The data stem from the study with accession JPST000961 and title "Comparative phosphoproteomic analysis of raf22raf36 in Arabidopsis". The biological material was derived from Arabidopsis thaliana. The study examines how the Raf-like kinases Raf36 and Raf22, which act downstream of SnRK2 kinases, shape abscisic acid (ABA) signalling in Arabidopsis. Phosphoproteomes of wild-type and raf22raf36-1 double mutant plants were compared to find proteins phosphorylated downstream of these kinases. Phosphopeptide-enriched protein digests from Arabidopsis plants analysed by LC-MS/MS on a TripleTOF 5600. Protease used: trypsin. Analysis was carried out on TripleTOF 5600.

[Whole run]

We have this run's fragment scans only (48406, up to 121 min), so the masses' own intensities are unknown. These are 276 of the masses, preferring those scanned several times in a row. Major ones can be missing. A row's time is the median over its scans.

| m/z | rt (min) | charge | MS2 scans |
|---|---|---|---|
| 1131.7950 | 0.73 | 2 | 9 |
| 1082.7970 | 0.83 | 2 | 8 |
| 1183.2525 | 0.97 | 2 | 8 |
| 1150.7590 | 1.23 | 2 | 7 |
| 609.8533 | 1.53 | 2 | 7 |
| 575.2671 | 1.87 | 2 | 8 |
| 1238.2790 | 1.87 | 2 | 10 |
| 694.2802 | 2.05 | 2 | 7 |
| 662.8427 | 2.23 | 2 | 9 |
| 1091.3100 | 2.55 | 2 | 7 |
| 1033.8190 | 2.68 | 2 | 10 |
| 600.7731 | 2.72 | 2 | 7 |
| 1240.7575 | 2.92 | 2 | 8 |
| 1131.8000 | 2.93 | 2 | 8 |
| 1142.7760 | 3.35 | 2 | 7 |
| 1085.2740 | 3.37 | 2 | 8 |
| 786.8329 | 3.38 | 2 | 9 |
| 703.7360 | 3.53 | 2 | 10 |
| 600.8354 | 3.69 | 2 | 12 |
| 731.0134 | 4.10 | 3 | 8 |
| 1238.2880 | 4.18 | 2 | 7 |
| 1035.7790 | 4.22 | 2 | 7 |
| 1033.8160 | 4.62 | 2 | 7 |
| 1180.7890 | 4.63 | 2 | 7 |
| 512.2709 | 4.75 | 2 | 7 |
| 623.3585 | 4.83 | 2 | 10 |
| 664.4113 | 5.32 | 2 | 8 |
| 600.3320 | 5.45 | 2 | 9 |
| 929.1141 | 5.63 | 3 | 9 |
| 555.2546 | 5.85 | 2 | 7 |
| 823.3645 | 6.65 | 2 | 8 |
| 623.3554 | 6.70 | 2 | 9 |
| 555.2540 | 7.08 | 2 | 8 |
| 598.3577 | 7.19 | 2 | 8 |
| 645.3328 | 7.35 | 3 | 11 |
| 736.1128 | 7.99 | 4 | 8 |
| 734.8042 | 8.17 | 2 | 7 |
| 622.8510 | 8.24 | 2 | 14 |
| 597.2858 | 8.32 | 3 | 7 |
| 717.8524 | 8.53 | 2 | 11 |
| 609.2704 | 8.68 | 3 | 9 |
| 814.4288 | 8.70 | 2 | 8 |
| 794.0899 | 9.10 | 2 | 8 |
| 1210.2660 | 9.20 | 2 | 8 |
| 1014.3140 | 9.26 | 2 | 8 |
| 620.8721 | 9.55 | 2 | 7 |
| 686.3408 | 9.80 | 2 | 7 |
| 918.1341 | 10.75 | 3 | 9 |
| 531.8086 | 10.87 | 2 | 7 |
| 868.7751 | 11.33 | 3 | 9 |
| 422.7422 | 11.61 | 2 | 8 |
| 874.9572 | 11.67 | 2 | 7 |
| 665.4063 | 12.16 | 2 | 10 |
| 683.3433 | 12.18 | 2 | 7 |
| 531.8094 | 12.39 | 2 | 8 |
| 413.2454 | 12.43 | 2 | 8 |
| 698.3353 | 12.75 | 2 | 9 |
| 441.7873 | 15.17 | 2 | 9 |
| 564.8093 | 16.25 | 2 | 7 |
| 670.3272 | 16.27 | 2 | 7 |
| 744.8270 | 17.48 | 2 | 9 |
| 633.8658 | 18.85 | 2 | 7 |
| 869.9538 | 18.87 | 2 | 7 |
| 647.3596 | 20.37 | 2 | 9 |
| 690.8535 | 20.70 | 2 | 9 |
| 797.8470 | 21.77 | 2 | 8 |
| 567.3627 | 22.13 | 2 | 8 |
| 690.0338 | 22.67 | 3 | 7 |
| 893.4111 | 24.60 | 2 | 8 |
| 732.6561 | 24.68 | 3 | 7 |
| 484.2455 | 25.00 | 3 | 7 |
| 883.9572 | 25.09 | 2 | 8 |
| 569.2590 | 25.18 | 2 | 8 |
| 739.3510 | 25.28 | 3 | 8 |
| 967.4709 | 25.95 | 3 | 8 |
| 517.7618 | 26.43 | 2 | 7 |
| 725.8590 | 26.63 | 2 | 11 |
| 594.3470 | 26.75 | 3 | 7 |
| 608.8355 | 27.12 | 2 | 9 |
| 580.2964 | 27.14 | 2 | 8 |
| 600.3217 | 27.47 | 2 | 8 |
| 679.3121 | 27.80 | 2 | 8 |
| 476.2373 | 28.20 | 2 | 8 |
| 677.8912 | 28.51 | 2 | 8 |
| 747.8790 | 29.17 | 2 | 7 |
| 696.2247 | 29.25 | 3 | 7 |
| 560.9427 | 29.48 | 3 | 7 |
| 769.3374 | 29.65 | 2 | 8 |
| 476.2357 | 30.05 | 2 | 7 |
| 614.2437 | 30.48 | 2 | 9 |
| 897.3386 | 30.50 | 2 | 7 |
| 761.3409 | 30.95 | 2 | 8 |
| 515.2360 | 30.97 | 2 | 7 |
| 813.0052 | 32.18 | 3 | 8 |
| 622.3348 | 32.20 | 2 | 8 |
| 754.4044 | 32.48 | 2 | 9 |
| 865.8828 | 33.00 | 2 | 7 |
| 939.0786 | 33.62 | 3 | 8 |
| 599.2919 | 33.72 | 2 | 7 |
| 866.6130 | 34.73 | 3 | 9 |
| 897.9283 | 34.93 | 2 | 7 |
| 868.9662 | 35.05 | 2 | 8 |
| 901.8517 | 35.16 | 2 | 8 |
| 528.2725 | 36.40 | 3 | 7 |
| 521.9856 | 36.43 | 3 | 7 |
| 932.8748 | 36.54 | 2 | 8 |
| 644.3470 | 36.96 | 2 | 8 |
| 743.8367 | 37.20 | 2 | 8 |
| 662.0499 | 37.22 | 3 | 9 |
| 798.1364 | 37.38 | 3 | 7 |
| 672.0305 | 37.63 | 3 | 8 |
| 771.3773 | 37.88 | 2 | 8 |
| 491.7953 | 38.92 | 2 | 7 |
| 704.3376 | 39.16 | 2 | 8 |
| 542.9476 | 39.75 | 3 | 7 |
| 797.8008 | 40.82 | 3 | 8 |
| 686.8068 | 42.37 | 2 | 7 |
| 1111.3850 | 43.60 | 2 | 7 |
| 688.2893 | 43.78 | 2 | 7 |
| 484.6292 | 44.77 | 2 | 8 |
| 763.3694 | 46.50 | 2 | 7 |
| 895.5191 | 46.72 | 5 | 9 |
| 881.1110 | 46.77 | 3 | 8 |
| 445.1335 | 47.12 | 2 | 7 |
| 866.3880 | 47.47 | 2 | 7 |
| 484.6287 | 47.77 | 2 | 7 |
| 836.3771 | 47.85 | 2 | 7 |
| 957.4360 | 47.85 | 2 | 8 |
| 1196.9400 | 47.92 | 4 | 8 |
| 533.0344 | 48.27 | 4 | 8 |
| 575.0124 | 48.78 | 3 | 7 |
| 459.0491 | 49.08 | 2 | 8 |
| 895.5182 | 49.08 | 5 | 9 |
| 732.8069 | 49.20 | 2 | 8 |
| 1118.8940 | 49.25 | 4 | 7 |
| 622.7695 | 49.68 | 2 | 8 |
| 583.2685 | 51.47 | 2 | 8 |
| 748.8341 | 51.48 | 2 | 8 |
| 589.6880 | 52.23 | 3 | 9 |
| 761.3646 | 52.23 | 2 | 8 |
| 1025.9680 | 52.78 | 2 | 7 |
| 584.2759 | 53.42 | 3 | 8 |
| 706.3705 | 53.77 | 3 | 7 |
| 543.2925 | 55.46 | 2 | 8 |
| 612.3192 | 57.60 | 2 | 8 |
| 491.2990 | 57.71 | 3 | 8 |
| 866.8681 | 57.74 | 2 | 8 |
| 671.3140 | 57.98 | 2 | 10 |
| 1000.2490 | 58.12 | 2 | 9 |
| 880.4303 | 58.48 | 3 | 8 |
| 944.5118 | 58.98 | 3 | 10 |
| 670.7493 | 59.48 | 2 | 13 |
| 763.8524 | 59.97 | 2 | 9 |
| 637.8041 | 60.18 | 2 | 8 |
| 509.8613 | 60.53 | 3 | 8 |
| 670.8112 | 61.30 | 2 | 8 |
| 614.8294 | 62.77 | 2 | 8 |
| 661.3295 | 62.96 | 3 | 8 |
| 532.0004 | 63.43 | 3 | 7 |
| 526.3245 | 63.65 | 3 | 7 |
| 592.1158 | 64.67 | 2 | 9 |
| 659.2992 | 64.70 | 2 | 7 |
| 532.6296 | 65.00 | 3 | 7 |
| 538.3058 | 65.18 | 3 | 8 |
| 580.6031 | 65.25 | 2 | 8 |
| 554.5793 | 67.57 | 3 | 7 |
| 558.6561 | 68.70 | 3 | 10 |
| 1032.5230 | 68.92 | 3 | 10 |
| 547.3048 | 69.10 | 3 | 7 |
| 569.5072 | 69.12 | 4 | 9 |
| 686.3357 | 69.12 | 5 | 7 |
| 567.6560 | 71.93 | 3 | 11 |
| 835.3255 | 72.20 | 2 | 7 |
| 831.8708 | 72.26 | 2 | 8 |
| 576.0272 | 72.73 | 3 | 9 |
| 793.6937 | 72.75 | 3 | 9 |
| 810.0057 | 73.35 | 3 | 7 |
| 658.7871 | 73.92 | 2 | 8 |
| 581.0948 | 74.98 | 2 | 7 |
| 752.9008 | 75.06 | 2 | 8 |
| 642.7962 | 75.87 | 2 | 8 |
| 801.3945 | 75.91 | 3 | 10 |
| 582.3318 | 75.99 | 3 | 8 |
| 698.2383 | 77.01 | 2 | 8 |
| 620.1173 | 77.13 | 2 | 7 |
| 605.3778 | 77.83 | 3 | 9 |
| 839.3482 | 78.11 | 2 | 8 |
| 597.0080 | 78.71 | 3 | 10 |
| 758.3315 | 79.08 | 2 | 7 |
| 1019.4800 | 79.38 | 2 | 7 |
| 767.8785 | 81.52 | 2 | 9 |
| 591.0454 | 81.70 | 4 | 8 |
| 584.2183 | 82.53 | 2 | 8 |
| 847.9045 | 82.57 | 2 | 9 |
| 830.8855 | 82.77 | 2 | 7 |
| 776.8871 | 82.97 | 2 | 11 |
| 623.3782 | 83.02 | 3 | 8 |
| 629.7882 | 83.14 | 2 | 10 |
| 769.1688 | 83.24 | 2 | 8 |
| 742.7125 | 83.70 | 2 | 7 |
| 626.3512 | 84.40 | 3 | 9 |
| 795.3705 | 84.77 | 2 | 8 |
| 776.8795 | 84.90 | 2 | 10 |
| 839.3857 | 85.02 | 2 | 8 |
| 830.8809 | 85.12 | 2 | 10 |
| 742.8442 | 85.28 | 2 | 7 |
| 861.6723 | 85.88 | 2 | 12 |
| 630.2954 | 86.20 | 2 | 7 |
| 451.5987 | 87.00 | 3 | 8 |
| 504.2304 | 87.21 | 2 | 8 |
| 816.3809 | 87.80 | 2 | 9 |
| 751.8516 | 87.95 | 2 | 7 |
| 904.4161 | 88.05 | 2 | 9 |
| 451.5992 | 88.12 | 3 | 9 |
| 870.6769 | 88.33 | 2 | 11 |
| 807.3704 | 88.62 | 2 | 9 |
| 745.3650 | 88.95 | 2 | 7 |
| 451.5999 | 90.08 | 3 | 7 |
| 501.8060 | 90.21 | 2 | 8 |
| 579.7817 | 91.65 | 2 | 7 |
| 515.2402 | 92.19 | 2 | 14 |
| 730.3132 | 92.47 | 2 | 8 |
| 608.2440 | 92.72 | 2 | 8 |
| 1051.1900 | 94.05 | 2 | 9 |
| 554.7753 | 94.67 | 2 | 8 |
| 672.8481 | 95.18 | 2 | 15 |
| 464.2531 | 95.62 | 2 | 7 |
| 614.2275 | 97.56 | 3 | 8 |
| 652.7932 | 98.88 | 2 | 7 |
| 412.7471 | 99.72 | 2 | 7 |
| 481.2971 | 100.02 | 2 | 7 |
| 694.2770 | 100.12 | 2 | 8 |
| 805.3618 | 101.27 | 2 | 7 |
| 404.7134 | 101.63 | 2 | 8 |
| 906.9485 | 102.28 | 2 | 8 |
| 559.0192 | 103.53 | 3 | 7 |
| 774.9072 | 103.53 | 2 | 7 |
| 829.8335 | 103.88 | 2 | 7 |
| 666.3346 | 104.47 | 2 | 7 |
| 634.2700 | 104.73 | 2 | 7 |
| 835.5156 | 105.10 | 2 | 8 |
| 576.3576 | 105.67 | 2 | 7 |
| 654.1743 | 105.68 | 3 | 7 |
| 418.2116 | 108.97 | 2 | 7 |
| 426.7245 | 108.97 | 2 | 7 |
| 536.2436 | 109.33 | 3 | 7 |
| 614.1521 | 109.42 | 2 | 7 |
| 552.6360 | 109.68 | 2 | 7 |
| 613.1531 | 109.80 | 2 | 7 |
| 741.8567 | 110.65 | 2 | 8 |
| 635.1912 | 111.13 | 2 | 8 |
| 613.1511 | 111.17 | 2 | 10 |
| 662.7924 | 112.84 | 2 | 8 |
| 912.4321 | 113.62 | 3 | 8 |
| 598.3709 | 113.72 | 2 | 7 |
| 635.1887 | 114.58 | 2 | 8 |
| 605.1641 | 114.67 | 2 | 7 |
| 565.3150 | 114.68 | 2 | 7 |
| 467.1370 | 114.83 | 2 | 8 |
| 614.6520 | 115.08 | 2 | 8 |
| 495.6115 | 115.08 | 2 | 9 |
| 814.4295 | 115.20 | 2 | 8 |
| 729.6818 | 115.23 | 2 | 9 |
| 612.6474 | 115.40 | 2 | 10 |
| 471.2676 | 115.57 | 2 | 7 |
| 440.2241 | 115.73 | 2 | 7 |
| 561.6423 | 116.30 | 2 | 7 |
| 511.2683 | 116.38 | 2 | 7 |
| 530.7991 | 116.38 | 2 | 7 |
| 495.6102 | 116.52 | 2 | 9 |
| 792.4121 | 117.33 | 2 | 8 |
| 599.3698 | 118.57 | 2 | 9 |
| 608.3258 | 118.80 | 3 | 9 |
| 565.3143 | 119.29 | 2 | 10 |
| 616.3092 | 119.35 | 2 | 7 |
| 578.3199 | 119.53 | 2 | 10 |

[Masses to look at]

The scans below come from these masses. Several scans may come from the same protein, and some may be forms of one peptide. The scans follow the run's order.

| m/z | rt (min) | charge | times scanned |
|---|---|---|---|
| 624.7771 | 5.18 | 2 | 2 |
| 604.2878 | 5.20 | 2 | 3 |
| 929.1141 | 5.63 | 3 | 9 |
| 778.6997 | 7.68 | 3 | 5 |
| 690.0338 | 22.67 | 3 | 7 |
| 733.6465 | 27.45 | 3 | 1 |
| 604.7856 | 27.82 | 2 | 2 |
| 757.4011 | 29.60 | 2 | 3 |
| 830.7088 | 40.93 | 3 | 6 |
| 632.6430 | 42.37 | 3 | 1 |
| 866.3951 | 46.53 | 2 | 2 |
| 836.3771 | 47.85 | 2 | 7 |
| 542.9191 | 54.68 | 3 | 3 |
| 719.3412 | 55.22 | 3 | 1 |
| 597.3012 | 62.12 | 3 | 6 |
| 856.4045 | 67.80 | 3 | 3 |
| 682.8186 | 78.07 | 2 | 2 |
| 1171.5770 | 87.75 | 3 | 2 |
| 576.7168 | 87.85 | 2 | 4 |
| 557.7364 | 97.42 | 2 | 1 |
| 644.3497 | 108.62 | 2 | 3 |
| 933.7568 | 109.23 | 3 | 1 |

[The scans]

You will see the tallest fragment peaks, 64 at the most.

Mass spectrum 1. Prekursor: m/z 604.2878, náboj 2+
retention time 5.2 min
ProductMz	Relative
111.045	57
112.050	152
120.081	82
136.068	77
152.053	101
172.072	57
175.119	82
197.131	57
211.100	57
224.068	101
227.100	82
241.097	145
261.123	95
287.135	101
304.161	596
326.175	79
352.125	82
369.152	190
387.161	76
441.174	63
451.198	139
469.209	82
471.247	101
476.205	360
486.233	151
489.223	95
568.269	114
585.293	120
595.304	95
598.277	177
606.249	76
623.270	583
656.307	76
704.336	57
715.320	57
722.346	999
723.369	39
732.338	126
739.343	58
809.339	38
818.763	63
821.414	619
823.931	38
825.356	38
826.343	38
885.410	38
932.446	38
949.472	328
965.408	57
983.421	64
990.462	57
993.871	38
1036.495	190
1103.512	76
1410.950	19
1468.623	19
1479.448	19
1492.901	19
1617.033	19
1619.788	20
Annotated peaks:
120.081: imm(F)
172.072: b2
175.119: y1
287.135: y2-NH3
304.161: y2
369.152: b4-H2O
387.161: b4
469.209: b5-NH3
476.205: y4
486.233: b5
568.269: b6-NH3
585.293: b6
606.249: y5-NH3
623.270: y5
704.336: y6-H2O
722.346: y6
821.414: y7
932.446: y8-NH3
949.472: y8
1036.495: y9
Assignment: NGSQVVFGDER
Estimated confidence: almost certain
Source protein: Jacalin-related lectin 34 (JAL34, O04310)

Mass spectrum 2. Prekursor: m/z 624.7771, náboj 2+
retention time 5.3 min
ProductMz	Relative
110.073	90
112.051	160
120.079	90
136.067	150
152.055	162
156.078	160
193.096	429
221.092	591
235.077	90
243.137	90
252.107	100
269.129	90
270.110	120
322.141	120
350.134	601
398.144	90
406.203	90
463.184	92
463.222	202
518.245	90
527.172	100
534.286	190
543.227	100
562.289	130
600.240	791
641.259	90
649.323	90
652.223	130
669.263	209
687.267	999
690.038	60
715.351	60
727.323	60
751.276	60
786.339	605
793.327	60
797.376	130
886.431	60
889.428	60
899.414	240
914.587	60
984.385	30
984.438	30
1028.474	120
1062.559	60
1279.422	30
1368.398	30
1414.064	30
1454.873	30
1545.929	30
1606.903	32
Annotated peaks:
110.073: imm(H)
156.078: y1
193.096: a2
221.092: b2
243.137: internal EL
322.141: a3
350.134: b3
463.222: b4
543.227: y5
562.289: b5
600.240: y6
649.323: b6
669.263: y7-H2O
687.267: y7
786.339: y8
899.414: y9
1028.474: y10
Assignment: GYELVSGGTDNH
Estimated confidence: almost certain
Source protein: Serine hydroxymethyltransferase 1, mitochondrial (SHM1, Q9SZJ5)

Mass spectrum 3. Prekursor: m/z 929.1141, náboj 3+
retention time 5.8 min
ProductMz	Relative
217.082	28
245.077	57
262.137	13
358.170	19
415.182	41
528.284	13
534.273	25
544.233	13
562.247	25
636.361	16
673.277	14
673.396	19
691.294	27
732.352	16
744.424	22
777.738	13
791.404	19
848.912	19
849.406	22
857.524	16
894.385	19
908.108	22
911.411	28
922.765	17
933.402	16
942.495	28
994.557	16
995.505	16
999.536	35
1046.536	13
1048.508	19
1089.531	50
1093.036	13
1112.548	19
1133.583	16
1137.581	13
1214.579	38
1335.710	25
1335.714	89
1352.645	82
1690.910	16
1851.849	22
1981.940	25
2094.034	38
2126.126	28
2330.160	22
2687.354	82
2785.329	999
Annotated peaks:
217.082: a2
245.077: b2
262.137: y2
415.182: b4
544.233: b5-H2O
562.247: b5
673.277: b6-H2O
673.396: y7
691.294: b6
744.424: y8
848.912: y16++
857.524: y9
933.402: b8
942.495: y18-H3PO4++
994.557: y10
1089.531: b9
1112.548: y20++
1214.579: y22++
1335.710: y13
1352.645: b12-H3PO4
1981.940: y18
2126.126: y20-H3PO4
2330.160: y22-H3PO4
2785.329: p
Assignment: DELGFEIERPPS[Phospho]PPM[Oxidation]HLAAGLGIDK
Estimated confidence: almost certain
Source protein: Tetratricopeptide repeat (TPR)-like superfamily protein (AN1_LOCUS497, A0A654E862)

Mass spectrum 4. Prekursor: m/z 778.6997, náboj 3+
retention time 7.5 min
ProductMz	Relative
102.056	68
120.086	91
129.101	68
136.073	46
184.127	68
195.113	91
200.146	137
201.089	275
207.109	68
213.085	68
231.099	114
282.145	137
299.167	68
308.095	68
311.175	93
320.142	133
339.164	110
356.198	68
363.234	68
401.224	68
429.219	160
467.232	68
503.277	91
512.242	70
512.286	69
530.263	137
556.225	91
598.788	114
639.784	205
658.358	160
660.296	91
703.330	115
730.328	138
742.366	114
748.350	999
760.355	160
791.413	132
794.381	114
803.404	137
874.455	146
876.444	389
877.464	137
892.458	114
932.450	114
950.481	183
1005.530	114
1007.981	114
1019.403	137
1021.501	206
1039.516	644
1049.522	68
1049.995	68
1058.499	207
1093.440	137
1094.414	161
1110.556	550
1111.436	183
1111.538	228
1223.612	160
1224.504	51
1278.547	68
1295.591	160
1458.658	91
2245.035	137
Annotated peaks:
102.056: imm(E)
136.073: imm(Y)
195.113: internal PP
201.089: y2-H2O
231.099: internal TE
282.145: internal PPS
320.142: y3
339.164: b3-NH3
356.198: b3
530.263: internal PPSFT
730.328: y7-H2O
748.350: y7
876.444: y8
1007.981: b15++
1021.501: y9-H2O
1039.516: y9
1049.995: b16-NH3++
1058.499: b16++
1093.440: b7-H2O
1094.414: b7-NH3
1110.556: y10
1111.436: b7
1223.612: y11
1278.547: b9-NH3
1295.591: b9
1458.658: b10
2245.035: b17
Assignment: QVQC[Glutathione]ISFIAYKPPSFTEA
Estimated confidence: highly likely
Source protein: Ribulose bisphosphate carboxylase small subunit 2B, chloroplastic (RBCS-2B, P10797) (or a close relative)

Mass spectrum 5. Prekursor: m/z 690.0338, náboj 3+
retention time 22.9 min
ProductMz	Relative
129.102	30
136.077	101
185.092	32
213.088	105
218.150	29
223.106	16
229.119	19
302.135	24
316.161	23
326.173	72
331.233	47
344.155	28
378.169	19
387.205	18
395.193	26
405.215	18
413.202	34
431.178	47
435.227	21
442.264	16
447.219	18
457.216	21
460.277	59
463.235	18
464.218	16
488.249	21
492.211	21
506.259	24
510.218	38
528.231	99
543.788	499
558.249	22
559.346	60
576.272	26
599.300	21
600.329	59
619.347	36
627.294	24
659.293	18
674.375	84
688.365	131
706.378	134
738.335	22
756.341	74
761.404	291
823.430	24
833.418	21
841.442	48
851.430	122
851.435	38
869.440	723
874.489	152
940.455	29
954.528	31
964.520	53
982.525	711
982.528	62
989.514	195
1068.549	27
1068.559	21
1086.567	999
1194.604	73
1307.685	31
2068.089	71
Annotated peaks:
129.102: y1-H2O
136.077: imm(Y)
185.092: internal PD-CO
213.088: internal PD
218.150: y2
229.119: internal DL
302.135: internal SDV
326.173: internal LPD
331.233: y3
378.169: internal FET
387.205: b3-H2O
405.215: b3
413.202: internal PDLS
431.178: internal DLSD
435.227: b7++
442.264: y4-H2O
460.277: y4
488.249: b4-H2O
506.259: b4
528.231: internal PDLSD
543.788: y10++
559.346: y5
600.329: y11++
619.347: b5
627.294: internal PDLSDV
674.375: y6
688.365: b6-H2O
706.378: b6
761.404: y7
823.430: y15-H2O++
841.442: a7
851.430: b7-H2O
869.440: b7
874.489: y8
954.528: a8
964.520: b8-H2O
982.525: b8
989.514: y9
1068.559: y10-H2O
1086.567: y10
1194.604: b10
1307.685: b11
2068.089: p
Assignment: KFETLSYLPDLSDVELAK
Estimated confidence: almost certain
Source protein: Ribulose bisphosphate carboxylase small subunit 2B, chloroplastic (RBCS-2B, P10797) (or a close relative)

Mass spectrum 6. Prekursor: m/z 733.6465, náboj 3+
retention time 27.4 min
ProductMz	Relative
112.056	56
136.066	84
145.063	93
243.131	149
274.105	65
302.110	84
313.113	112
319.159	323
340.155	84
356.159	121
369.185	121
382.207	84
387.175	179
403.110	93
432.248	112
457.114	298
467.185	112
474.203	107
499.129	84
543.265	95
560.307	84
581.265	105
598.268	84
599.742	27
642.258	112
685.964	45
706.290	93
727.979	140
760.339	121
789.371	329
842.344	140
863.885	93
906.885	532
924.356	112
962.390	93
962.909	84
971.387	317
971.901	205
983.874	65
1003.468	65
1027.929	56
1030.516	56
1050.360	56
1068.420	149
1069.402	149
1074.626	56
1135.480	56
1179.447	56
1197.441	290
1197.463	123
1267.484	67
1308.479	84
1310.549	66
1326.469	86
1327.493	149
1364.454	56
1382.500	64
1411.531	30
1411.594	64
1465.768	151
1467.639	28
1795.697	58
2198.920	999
Annotated peaks:
145.063: b2
319.159: y3
432.248: y4
543.265: y5-NH3
560.307: y5
642.258: b7-NH3
727.979: p-NH3+++
760.339: b8
789.371: y8
906.885: y15++
962.390: y16-H2O++
971.387: y16++
1027.929: y17++
1179.447: y9-H2O
1197.441: y9
1308.479: y10-H2O
1326.469: y10
1795.697: y15-NH3
Assignment: SGIESNATLEC[Glutathione]GGDQIGDK
Estimated confidence: highly likely
Source protein: Aldehyde dehydrogenase family 2 member B4, mitochondrial (ALDH2B4, Q9SU63)

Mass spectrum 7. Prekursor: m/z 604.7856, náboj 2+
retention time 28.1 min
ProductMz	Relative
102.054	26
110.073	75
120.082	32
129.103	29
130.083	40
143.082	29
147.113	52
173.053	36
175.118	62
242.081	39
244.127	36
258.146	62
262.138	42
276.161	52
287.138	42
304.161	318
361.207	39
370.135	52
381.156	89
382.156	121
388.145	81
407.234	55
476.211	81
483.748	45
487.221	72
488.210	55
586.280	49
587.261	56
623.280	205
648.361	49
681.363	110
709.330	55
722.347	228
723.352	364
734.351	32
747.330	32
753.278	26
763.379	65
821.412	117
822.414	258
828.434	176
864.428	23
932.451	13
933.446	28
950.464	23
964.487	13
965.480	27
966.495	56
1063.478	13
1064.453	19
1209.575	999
Relative to scan 1, this peptide measures about 1.00 Da heavier. Recurring here: that scan's y1, y2, y4, y5, y6 and y7. Shifted by that mass: that scan's b5 to 487.221, b6 to 586.280.
Annotated peaks:
102.054: imm(E)
120.082: imm(F)
173.053: b2
175.118: y1
242.081: b3-H2O
287.138: y2-NH3
304.161: y2
370.135: b4-H2O
388.145: b4
476.211: y4
487.221: b5
586.280: b6
623.280: y5
722.347: y6
821.412: y7
932.451: y8-NH3
Assignment: N[Deamidated]GSQVVFGDER
Estimated confidence: highly likely
Source protein: Jacalin-related lectin 34 (JAL34, O04310)

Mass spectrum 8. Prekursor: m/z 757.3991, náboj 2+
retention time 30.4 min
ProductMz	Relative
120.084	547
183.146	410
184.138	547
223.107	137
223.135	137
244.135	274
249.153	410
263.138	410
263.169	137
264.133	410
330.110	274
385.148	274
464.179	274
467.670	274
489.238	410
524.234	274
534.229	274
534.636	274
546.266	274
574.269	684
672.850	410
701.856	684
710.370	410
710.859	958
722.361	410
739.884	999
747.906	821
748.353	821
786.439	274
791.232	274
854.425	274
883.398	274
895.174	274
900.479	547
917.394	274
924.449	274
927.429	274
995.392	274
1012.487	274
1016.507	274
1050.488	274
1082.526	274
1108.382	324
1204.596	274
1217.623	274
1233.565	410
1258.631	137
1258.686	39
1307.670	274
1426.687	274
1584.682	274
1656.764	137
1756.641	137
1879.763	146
Annotated peaks: none
Assignment: unidentified

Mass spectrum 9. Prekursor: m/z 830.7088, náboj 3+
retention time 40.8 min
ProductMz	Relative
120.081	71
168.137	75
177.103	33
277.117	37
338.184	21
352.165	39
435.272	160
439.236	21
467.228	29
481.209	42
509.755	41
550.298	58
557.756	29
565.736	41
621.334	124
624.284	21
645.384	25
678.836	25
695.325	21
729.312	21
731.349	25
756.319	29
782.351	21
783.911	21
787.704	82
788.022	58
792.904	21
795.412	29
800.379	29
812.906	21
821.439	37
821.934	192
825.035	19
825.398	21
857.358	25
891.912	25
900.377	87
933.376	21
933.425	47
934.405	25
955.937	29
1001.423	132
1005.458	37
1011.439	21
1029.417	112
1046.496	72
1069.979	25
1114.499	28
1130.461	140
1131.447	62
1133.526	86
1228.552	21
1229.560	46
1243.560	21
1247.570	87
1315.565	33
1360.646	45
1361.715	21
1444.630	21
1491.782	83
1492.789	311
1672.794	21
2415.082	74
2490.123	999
Annotated peaks:
120.081: imm(F)
177.103: a2
338.184: internal VTH
352.165: b3
435.272: y3
467.228: internal EVTH
481.209: b4
550.298: y4
565.736: y7++
621.334: y5
624.284: b11++
731.349: b13++
800.379: b7-H2O
825.035: p-NH3+++
955.937: y14++
1005.458: y15++
1029.417: y6
1046.496: b9
1069.979: y16++
1130.461: y7
1133.526: b10
1229.560: b11-H2O
1243.560: y8
1247.570: b11
1360.646: b12
1444.630: y10
2415.082: y18-H2O
2490.123: p
Assignment: GFFEVTHDISNLTC[Glutathione]ADFLR
Estimated confidence: highly likely
Source protein: Catalase-3 (CAT3, Q42547) (or a close relative)

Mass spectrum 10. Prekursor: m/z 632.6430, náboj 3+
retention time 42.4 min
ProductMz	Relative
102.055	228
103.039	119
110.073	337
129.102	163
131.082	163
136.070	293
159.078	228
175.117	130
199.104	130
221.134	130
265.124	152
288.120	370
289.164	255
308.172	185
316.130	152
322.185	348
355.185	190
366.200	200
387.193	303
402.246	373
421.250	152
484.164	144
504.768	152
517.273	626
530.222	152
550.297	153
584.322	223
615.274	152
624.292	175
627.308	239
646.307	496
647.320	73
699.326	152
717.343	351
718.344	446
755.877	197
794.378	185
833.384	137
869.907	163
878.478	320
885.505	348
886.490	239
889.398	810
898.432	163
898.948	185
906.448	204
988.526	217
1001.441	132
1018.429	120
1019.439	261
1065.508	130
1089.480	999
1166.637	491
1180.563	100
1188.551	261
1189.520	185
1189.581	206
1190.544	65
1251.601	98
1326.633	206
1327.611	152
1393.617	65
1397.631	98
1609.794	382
Annotated peaks:
102.055: imm(E)
110.073: imm(H)
131.082: a2
159.078: b2
175.117: y1
288.120: b3
289.164: y2
308.172: internal AHV
322.185: internal IAH
387.193: b4
402.246: y3
517.273: y4
646.307: y5
717.343: y6
878.478: b9
889.398: y8
1018.429: y9
1089.480: y10
1188.551: y11
Assignment: TGEVIAHVAEGDAEDINR
Estimated confidence: almost certain
Source protein: Aldehyde dehydrogenase family 2 member B4, mitochondrial (ALDH2B4, Q9SU63)

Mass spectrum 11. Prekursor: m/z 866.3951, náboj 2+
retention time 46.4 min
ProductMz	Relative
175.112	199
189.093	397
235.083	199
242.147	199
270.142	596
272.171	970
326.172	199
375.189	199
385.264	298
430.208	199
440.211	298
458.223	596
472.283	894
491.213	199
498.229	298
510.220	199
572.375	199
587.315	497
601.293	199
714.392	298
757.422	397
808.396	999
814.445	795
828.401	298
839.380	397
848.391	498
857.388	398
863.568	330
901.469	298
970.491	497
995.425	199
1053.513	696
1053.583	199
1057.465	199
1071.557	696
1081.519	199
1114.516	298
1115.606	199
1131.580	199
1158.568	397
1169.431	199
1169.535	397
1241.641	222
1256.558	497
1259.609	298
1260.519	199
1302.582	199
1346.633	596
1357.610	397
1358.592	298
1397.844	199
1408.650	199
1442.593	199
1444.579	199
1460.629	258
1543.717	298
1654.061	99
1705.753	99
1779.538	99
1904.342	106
Annotated peaks:
270.142: b3-H2O
272.171: y2
375.189: b4
458.223: b5-H2O
472.283: y4
587.315: y5
757.422: y7
814.445: y8
857.388: p-H2O++
901.469: y9
970.491: y10-H3PO4
1071.557: y11-H3PO4
1158.568: y12-H3PO4
1169.535: y11
1256.558: y12
1259.609: y13-H3PO4
1260.519: b13
1346.633: y14-H3PO4
1357.610: y13
1442.593: b15-H2O
1460.629: b15
1543.717: y15
Assignment: TSVSTSTS[Phospho]SGGLDSLPR
Estimated confidence: highly likely
Lower-ranked matches: TSVSTSTSS[Phospho]GGLDSLPR, less likely
Same sequence; the site is what is uncertain.
Source protein: Protein MOR1 (MOR1, Q94FN2)

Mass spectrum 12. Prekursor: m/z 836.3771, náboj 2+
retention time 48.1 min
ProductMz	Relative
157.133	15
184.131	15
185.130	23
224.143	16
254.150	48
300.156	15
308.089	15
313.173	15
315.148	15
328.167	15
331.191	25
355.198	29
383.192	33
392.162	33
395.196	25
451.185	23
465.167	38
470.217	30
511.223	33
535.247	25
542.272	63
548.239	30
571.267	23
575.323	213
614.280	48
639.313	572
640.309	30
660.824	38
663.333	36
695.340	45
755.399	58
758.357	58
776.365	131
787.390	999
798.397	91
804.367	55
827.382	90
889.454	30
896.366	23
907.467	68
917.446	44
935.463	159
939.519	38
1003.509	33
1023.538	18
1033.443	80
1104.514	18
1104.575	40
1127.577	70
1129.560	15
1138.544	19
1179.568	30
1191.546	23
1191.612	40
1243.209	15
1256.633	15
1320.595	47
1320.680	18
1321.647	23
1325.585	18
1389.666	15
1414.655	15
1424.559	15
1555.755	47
Annotated peaks:
157.133: a2
185.130: b2
254.150: b3-H3PO4
383.192: b4-H3PO4
392.162: internal PFM[Oxidation]
395.196: y3
470.217: b5-H3PO4
542.272: y4
571.267: b6-H3PO4
575.323: y5-CH4SO
639.313: y5
660.824: y11++
695.340: y12-H3PO4++
758.357: y6-H2O
776.365: y6
787.390: p-H3PO4++
798.397: b8-H3PO4
827.382: p-H2O++
889.454: y7
896.366: b8
935.463: b9-H3PO4
1003.509: y8
1033.443: b9
1179.568: b11-H3PO4
1256.633: y11-CH4SO
1389.666: y12-H3PO4
Assignment: ALS[Phospho]ESTNLHPFM[Oxidation]TK
Estimated confidence: more likely than not
Lower-ranked matches: ALSES[Phospho]TNLHPFM[Oxidation]TK, less likely; ALSEST[Phospho]NLHPFM[Oxidation]TK, less likely
Same sequence; the site is what is uncertain.
Source protein: Phototropin-1 (PHOT1, O48963)

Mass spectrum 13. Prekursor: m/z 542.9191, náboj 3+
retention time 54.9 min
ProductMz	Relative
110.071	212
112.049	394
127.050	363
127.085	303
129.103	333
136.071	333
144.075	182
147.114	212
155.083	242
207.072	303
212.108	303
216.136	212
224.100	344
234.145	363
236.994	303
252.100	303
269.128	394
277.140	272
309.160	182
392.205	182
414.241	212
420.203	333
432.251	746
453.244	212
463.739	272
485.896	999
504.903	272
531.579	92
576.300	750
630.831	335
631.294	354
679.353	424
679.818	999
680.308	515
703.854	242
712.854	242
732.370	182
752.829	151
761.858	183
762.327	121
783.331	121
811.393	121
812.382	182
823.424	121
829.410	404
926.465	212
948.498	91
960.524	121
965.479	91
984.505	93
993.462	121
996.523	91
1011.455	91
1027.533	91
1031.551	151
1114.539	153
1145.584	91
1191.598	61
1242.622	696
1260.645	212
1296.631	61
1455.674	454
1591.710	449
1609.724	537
Annotated peaks:
110.071: imm(H)
129.103: y1-H2O
144.075: a2
147.114: y1
216.136: y2-H2O
234.145: y2
252.100: b3-NH3
269.128: b3
309.160: internal PPN
414.241: y4-H2O
420.203: internal PNAH
432.251: y4
485.896: y13+++
504.903: y14+++
576.300: internal PNAHR
630.831: y12-H3PO4++
631.294: y11++
679.353: y13-H3PO4++
679.818: y12++
783.331: y7
1260.645: y12-H3PO4
1455.674: y13
Assignment: NGPPNAHRPSS[Phospho]PTSK
Estimated confidence: highly likely
Lower-ranked matches: NGPPNAHRPS[Phospho]SPTSK, less likely
Same sequence; the site is what is uncertain.
Source protein: GBF-interacting protein 1 N-terminal domain-containing protein (Q9LVK1)

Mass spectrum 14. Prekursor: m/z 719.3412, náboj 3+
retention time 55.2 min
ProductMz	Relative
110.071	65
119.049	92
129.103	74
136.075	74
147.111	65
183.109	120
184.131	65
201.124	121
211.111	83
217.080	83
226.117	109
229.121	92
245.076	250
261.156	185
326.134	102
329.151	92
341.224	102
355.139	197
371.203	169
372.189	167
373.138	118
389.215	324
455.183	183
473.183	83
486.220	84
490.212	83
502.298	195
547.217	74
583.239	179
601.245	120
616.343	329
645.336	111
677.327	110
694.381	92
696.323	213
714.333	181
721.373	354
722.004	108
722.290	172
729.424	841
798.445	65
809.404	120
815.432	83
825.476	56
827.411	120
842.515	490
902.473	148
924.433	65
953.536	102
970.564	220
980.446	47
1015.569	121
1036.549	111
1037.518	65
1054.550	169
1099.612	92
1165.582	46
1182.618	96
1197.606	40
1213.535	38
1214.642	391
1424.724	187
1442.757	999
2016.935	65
Annotated peaks:
129.103: y1-H2O
147.111: y1
217.080: internal DE-CO
245.076: internal DE
261.156: y2
371.203: y3-H2O
372.189: y3-NH3
373.138: internal DEQ
389.215: y3
486.220: internal DEQI
502.298: y4
616.343: y5
729.424: y6
825.476: y7-NH3
842.515: y7
953.536: y8-NH3
970.564: y8
1099.612: y9
1197.606: y10-NH3
1214.642: y10
1424.724: y12-H2O
1442.757: y12
Assignment: GQMS[Phospho]TKEVDEQILNIQNK picked at isotope +1
Estimated confidence: more likely than not
Lower-ranked matches: GQMST[Phospho]KEVDEQILNIQNK picked at isotope +1, less likely
Same sequence; the site is what is uncertain.
Source protein: Tubulin beta-5 chain (TUBB5, P29513)

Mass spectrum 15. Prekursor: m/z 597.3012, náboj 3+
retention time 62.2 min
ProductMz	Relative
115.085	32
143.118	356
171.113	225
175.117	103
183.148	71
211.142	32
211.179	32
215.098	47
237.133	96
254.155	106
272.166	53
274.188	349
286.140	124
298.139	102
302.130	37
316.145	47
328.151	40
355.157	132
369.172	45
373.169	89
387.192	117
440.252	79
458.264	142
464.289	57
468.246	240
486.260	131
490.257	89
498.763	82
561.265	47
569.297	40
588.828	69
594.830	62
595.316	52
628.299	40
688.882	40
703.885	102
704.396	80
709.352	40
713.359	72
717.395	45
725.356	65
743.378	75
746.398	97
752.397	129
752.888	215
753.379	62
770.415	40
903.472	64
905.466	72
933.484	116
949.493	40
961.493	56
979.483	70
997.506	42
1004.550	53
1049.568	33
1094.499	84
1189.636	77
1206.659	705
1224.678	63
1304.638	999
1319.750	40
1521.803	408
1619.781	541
Annotated peaks:
143.118: a2
171.113: b2
175.117: y1
183.148: internal LP-CO
211.142: internal LP
274.188: y2
286.140: b3
355.157: b4-H2O
373.169: b4
458.264: a5
468.246: b5-H2O
486.260: b5
490.257: y4
498.763: y9-H3PO4++
703.885: y13-H3PO4++
709.352: y12++
743.378: y7-H3PO4
752.888: y13++
1094.499: y9
1206.659: y11-H3PO4
1304.638: y11
1319.750: y12-H3PO4
1521.803: y14-H3PO4
1619.781: y14
Assignment: AVDSLPLPRPSS[Phospho]SEVR
Estimated confidence: about even
Lower-ranked matches: AVDSLPLPRPS[Phospho]SSEVR, about even; AVDSLPLPRPSSS[Phospho]EVR, less likely
Same sequence; the site is what is uncertain.
Source protein: Flocculation protein (DUF1296) (At3g07660, Q0WUY5)

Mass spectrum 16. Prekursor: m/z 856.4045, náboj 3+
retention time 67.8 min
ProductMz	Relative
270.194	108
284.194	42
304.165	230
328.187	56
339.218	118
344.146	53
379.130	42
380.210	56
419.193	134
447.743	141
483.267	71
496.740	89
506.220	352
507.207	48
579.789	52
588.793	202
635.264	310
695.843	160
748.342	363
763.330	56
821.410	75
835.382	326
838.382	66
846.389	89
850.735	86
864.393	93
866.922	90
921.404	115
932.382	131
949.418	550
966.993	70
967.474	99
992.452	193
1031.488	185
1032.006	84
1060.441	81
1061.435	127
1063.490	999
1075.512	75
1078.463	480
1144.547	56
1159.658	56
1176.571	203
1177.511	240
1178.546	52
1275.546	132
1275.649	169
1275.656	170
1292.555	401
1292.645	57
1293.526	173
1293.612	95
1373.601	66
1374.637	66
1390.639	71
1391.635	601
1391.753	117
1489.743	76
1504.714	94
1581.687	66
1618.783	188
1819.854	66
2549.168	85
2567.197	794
Annotated peaks:
270.194: b2
304.165: y2
328.187: internal IVD
339.218: b3-H3PO4
344.146: internal DVE
419.193: y3
447.743: b10-H3PO4++
483.267: b11-H3PO4++
496.740: b10++
506.220: y4
579.789: b12-H2O++
588.793: b12++
635.264: y5
695.843: b14++
748.342: y6
835.382: y7
846.389: b8-H2O
850.735: p-NH3+++
864.393: b8
866.922: b17++
921.404: b9
932.382: y8-NH3
949.418: y8
966.993: b19++
992.452: b10
1031.488: b20++
1060.441: y9-H2O
1061.435: y9-NH3
1063.490: b11
1078.463: y9
1176.571: b12
1177.511: y10
1275.546: y11-NH3
1275.649: b13
1292.555: y11
1373.601: y12-H2O
1391.635: y12
1391.753: b15-H3PO4
1489.743: b15
1504.714: y13
1618.783: b16
1819.854: b18
2567.197: p
Assignment: RLS[Phospho]PGSSVGAAIVDVENSLESDER
Estimated confidence: more likely than not
Lower-ranked matches: RLSPGS[Phospho]SVGAAIVDVENSLESDER, less likely
Same sequence; the site is what is uncertain.
Source protein: 5'-3' exoribonuclease 3 (XRN3, Q9FQ03)

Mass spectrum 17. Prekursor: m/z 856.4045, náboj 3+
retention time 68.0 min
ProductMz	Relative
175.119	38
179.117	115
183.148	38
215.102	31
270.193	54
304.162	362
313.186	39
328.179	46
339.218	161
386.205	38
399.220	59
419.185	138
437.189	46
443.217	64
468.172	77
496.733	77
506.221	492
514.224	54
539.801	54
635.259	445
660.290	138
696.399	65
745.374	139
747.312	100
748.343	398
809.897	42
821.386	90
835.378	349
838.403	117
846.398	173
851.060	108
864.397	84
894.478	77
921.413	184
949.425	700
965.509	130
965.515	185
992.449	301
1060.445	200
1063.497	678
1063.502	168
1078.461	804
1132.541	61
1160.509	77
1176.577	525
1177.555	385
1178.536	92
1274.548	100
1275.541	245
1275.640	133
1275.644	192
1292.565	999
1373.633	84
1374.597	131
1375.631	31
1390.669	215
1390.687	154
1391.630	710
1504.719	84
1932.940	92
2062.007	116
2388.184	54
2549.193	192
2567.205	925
Annotated peaks:
175.119: y1
215.102: internal VD
270.193: b2
304.162: y2
313.186: internal GAAI
339.218: b3-H3PO4
419.185: y3
437.189: b3
443.217: internal VDVE
496.733: b10++
506.221: y4
539.801: b12-H3PO4++
635.259: y5
660.290: b6-H2O
696.399: b15-H3PO4++
745.374: b15++
747.312: b7-H2O
748.343: y6
809.897: b16++
835.378: y7
846.398: b8-H2O
864.397: b8
894.478: b10-H3PO4
921.413: b9
949.425: y8
965.515: b11-H3PO4
992.449: b10
1060.445: y9-H2O
1063.497: b11
1078.461: y9
1132.541: b22++
1160.509: y10-NH3
1176.577: b12
1177.555: y10
1274.548: y11-H2O
1275.541: y11-NH3
1275.644: b13
1292.565: y11
1373.633: b14-NH3
1374.597: y12-NH3
1390.669: b14
1391.630: y12
1504.719: y13
1932.940: b19
2062.007: b20
2567.205: p
Assignment: RLS[Phospho]PGSSVGAAIVDVENSLESDER
Estimated confidence: almost certain
Source protein: 5'-3' exoribonuclease 3 (XRN3, Q9FQ03)

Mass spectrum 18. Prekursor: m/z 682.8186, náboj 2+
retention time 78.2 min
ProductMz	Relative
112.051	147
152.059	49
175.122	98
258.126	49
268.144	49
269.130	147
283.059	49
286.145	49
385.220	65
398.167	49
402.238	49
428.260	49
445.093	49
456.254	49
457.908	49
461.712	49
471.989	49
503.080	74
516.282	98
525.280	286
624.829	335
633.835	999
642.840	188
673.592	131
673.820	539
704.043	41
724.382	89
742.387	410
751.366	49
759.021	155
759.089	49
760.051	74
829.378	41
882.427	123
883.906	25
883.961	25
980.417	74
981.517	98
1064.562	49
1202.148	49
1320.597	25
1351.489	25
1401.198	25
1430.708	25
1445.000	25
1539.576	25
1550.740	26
Annotated peaks:
175.122: y1
268.144: b2-H2O
269.130: b2-NH3
286.145: b2
385.220: b3
398.167: internal PENG
402.238: y4
428.260: a4
456.254: b4
516.282: y5
525.280: b5-H3PO4
633.835: p-H3PO4++
673.820: p-H2O++
724.382: y7-H2O
742.387: y7
751.366: b7-H3PO4
882.427: y9-H3PO4
980.417: y9
981.517: y10-H3PO4
Assignment: ERVAS[Phospho]PENGAVR
Estimated confidence: almost certain
Source protein: Serine/arginine-rich splicing factor RS41 (RS41, P92966)

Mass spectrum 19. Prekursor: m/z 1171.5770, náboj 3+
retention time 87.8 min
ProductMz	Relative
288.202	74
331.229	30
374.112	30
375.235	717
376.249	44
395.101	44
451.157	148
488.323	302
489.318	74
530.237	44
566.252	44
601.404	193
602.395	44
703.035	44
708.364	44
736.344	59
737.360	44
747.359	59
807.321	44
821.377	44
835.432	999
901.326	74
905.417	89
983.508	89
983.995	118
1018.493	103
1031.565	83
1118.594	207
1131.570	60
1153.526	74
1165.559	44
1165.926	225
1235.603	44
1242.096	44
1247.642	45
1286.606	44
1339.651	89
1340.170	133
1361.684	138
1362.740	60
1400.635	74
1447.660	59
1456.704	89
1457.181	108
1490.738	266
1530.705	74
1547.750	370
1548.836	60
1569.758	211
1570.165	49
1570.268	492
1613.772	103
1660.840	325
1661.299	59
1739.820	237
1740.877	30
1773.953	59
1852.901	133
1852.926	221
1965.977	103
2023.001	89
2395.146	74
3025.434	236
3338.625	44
Annotated peaks:
288.202: y2
375.235: y3
488.323: y4
566.252: b5
601.404: y5
737.360: y13-NH3++
747.359: b14++
835.432: b8
983.508: b18++
1031.565: y9
1118.594: y10
1165.926: p-NH3+++
1235.603: b12
1247.642: y11
1339.651: y24++
1361.684: y12
1447.660: b27-H2O++
1456.704: b27++
1490.738: y13
1530.705: y14-NH3
1547.750: y14
1569.758: b29++
1570.268: b29++ isotope
1660.840: y15
1661.299: b31-NH3++
1739.820: b16
1773.953: y16
1852.926: b17
1965.977: b18
2023.001: b19
2395.146: b22
3025.434: b28
3338.625: b31
Assignment: HVEEAGIVPGM[Oxidation]VEEFVIIGENESDDSLLLSLR
Estimated confidence: highly likely
Source protein: Small ribosomal subunit protein bS1c (RPS1, Q93VC7)

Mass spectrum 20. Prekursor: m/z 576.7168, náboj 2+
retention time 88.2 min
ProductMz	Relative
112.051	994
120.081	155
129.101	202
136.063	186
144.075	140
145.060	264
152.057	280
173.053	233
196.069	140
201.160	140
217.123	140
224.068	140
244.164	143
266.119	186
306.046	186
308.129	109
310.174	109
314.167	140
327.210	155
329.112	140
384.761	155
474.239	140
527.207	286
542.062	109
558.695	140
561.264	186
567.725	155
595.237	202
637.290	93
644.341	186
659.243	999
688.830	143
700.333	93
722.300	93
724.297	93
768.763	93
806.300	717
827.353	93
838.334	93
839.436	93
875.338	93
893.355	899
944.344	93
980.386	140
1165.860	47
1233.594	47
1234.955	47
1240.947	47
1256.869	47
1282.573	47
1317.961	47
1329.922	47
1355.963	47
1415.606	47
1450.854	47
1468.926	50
Annotated peaks:
120.081: imm(F)
129.101: y1-H2O
145.060: a2
173.053: b2
244.164: y2
329.112: b4-H2O
474.239: y4-H3PO4
561.264: y5-H3PO4
659.243: y5
806.300: y6
875.338: y7-H2O
893.355: y7
980.386: y8
Assignment: DGSSFSM[Oxidation]T[Phospho]PK
Estimated confidence: highly likely
Source protein: Cell division cycle 5-like protein (CDC5, P92948)

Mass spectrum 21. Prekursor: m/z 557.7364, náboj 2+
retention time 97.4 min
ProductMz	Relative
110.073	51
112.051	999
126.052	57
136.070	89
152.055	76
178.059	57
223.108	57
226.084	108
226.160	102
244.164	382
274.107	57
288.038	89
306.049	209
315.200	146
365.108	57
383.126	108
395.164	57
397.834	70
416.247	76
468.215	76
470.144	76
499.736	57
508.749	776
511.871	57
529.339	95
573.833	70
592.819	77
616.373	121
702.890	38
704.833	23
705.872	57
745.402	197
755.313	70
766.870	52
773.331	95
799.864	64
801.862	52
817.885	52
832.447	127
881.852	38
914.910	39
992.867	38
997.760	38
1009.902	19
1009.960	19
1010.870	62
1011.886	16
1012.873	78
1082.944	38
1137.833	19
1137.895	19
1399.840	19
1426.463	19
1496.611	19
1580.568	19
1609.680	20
Annotated peaks:
244.164: y2
315.200: y3
416.247: y4
508.749: p-H3PO4++
745.402: y7
773.331: b8-H3PO4
Assignment: S[Phospho]DSESITAPK
Estimated confidence: almost certain
Source protein: GDP-mannose 4,6 dehydratase 2 (MUR1, P93031)

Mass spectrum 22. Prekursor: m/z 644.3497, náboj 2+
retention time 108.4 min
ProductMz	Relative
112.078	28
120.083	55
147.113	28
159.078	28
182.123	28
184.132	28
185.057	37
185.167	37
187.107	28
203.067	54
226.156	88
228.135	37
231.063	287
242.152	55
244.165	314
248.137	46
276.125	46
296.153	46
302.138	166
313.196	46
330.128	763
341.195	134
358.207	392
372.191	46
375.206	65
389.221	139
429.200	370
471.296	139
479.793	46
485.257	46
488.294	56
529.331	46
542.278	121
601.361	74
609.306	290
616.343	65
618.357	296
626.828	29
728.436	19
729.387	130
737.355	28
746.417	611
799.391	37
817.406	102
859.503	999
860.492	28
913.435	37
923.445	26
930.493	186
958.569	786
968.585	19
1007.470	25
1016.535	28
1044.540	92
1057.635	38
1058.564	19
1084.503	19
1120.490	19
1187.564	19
Annotated peaks:
120.083: imm(F)
147.113: y1
203.067: a2
226.156: y2-H2O
228.135: internal IN
231.063: b2
244.165: y2
302.138: a3
330.128: b3
358.207: y3
389.221: internal IQF
429.200: b4
471.296: y4
479.793: y8++
529.331: y9++
542.278: b5
618.357: y5
729.387: y6-NH3
746.417: y6
799.391: b7-H2O
817.406: b7
859.503: y7
930.493: b8
958.569: y8
1016.535: a9
1044.540: b9
1057.635: y9
Assignment: DDVVIQFINPK
Estimated confidence: almost certain
Source protein: Nascent polypeptide-associated complex subunit beta (At1g73230, Q9CAT7) (or a close relative)

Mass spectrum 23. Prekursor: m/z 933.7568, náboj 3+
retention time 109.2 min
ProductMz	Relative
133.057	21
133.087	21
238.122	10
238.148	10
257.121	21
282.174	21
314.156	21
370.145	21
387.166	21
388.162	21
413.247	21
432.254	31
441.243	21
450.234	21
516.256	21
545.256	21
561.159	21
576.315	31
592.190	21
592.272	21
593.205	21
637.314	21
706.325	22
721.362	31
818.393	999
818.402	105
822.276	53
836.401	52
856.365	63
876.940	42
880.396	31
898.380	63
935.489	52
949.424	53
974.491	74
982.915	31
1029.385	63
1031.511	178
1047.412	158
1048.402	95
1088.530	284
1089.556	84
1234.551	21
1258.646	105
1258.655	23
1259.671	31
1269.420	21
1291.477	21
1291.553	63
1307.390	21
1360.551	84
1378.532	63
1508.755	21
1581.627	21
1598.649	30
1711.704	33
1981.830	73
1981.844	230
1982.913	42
Annotated peaks:
432.254: y4
450.234: y9-H2O++
516.256: y11++
592.190: b5
721.362: y7
818.402: y8
822.276: b7
876.940: y18++
949.424: b10-H3PO4
974.491: y10
1029.385: b10-H2O
1031.511: y11
1047.412: b10
1088.530: y12
1258.646: y14
1360.551: b13-H2O
1378.532: b13
1508.755: y16
1598.649: b15
1711.704: b16
1981.844: b20
Assignment: S[Phospho]PTPETEGPAPFSYGIGGGVPSSDVSAR
Estimated confidence: about even
Lower-ranked matches: SPT[Phospho]PETEGPAPFSYGIGGGVPSSDVSAR, less likely
Same sequence; the site is what is uncertain.
Source protein: RRM domain-containing protein (C24_LOCUS11950, A0A5S9XA36)

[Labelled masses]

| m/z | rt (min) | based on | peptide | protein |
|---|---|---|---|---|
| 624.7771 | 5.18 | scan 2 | GYELVSGGTDNH | SHM1 |
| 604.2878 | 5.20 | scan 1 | NGSQVVFGDER | JAL34 |
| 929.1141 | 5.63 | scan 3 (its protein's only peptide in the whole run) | DELGFEIERPPS[Phospho]PPM[Oxidation]HLAAGLGIDK | Tetratricopeptide repeat (TPR)-like superfamily protein (A0A654E862) (rests on one peptide) |
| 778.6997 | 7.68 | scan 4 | QVQC[Glutathione]ISFIAYKPPSFTEA | RBCS-2B (or a close relative) |
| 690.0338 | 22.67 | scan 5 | KFETLSYLPDLSDVELAK | RBCS-2B (or a close relative) |
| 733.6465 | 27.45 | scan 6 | SGIESNATLEC[Glutathione]GGDQIGDK | ALDH2B4 |
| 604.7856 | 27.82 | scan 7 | N[Deamidated]GSQVVFGDER | JAL34 |
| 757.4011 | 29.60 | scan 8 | no label | - |
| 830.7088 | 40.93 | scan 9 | GFFEVTHDISNLTC[Glutathione]ADFLR | CAT3 (or a close relative) |
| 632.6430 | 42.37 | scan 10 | TGEVIAHVAEGDAEDINR | ALDH2B4 |
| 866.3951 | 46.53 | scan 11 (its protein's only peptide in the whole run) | TSVSTSTS[Phospho]SGGLDSLPR (site uncertain) | MOR1 (rests on one peptide) |
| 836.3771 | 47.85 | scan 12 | ALS[Phospho]ESTNLHPFM[Oxidation]TK (site uncertain) | PHOT1 |
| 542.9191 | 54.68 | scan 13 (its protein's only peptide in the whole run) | NGPPNAHRPSS[Phospho]PTSK (site uncertain) | GBF-interacting protein 1 N-terminal domain-containing protein (Q9LVK1) (rests on one peptide) |
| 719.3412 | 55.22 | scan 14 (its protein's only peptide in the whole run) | GQMS[Phospho]TKEVDEQILNIQNK picked at isotope +1 (site uncertain) | TUBB5 (rests on one peptide) |
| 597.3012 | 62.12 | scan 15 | AVDSLPLPRPSS[Phospho]SEVR (site uncertain) | Flocculation protein (DUF1296) (Q0WUY5) |
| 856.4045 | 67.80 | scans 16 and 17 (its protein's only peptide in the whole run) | RLS[Phospho]PGSSVGAAIVDVENSLESDER | XRN3 (rests on one peptide) |
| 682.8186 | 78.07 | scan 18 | ERVAS[Phospho]PENGAVR | RS41 |
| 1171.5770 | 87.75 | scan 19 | HVEEAGIVPGM[Oxidation]VEEFVIIGENESDDSLLLSLR | RPS1 |
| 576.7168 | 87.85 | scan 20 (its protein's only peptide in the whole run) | DGSSFSM[Oxidation]T[Phospho]PK | CDC5 (rests on one peptide) |
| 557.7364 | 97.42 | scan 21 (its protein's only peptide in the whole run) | S[Phospho]DSESITAPK | MUR1 (rests on one peptide) |
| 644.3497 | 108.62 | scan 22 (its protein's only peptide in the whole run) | DDVVIQFINPK | At1g73230 (or a close relative) (rests on one peptide) |
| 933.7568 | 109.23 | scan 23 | S[Phospho]PTPETEGPAPFSYGIGGGVPSSDVSAR (site uncertain) | RRM domain-containing protein (A0A5S9XA36) |

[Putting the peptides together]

- Scans 4 and 5: 2 peptides of Ribulose bisphosphate carboxylase small subunit 2B, chloroplastic (RBCS-2B, P10797). These scans cover residues 66-83 and 164-181 of its 181 residues. Each could also come from a close relative.
- Scans 6 and 10: 2 peptides of Aldehyde dehydrogenase family 2 member B4, mitochondrial (ALDH2B4, Q9SU63). These scans cover residues 82-99 and 396-414 of its 538 residues.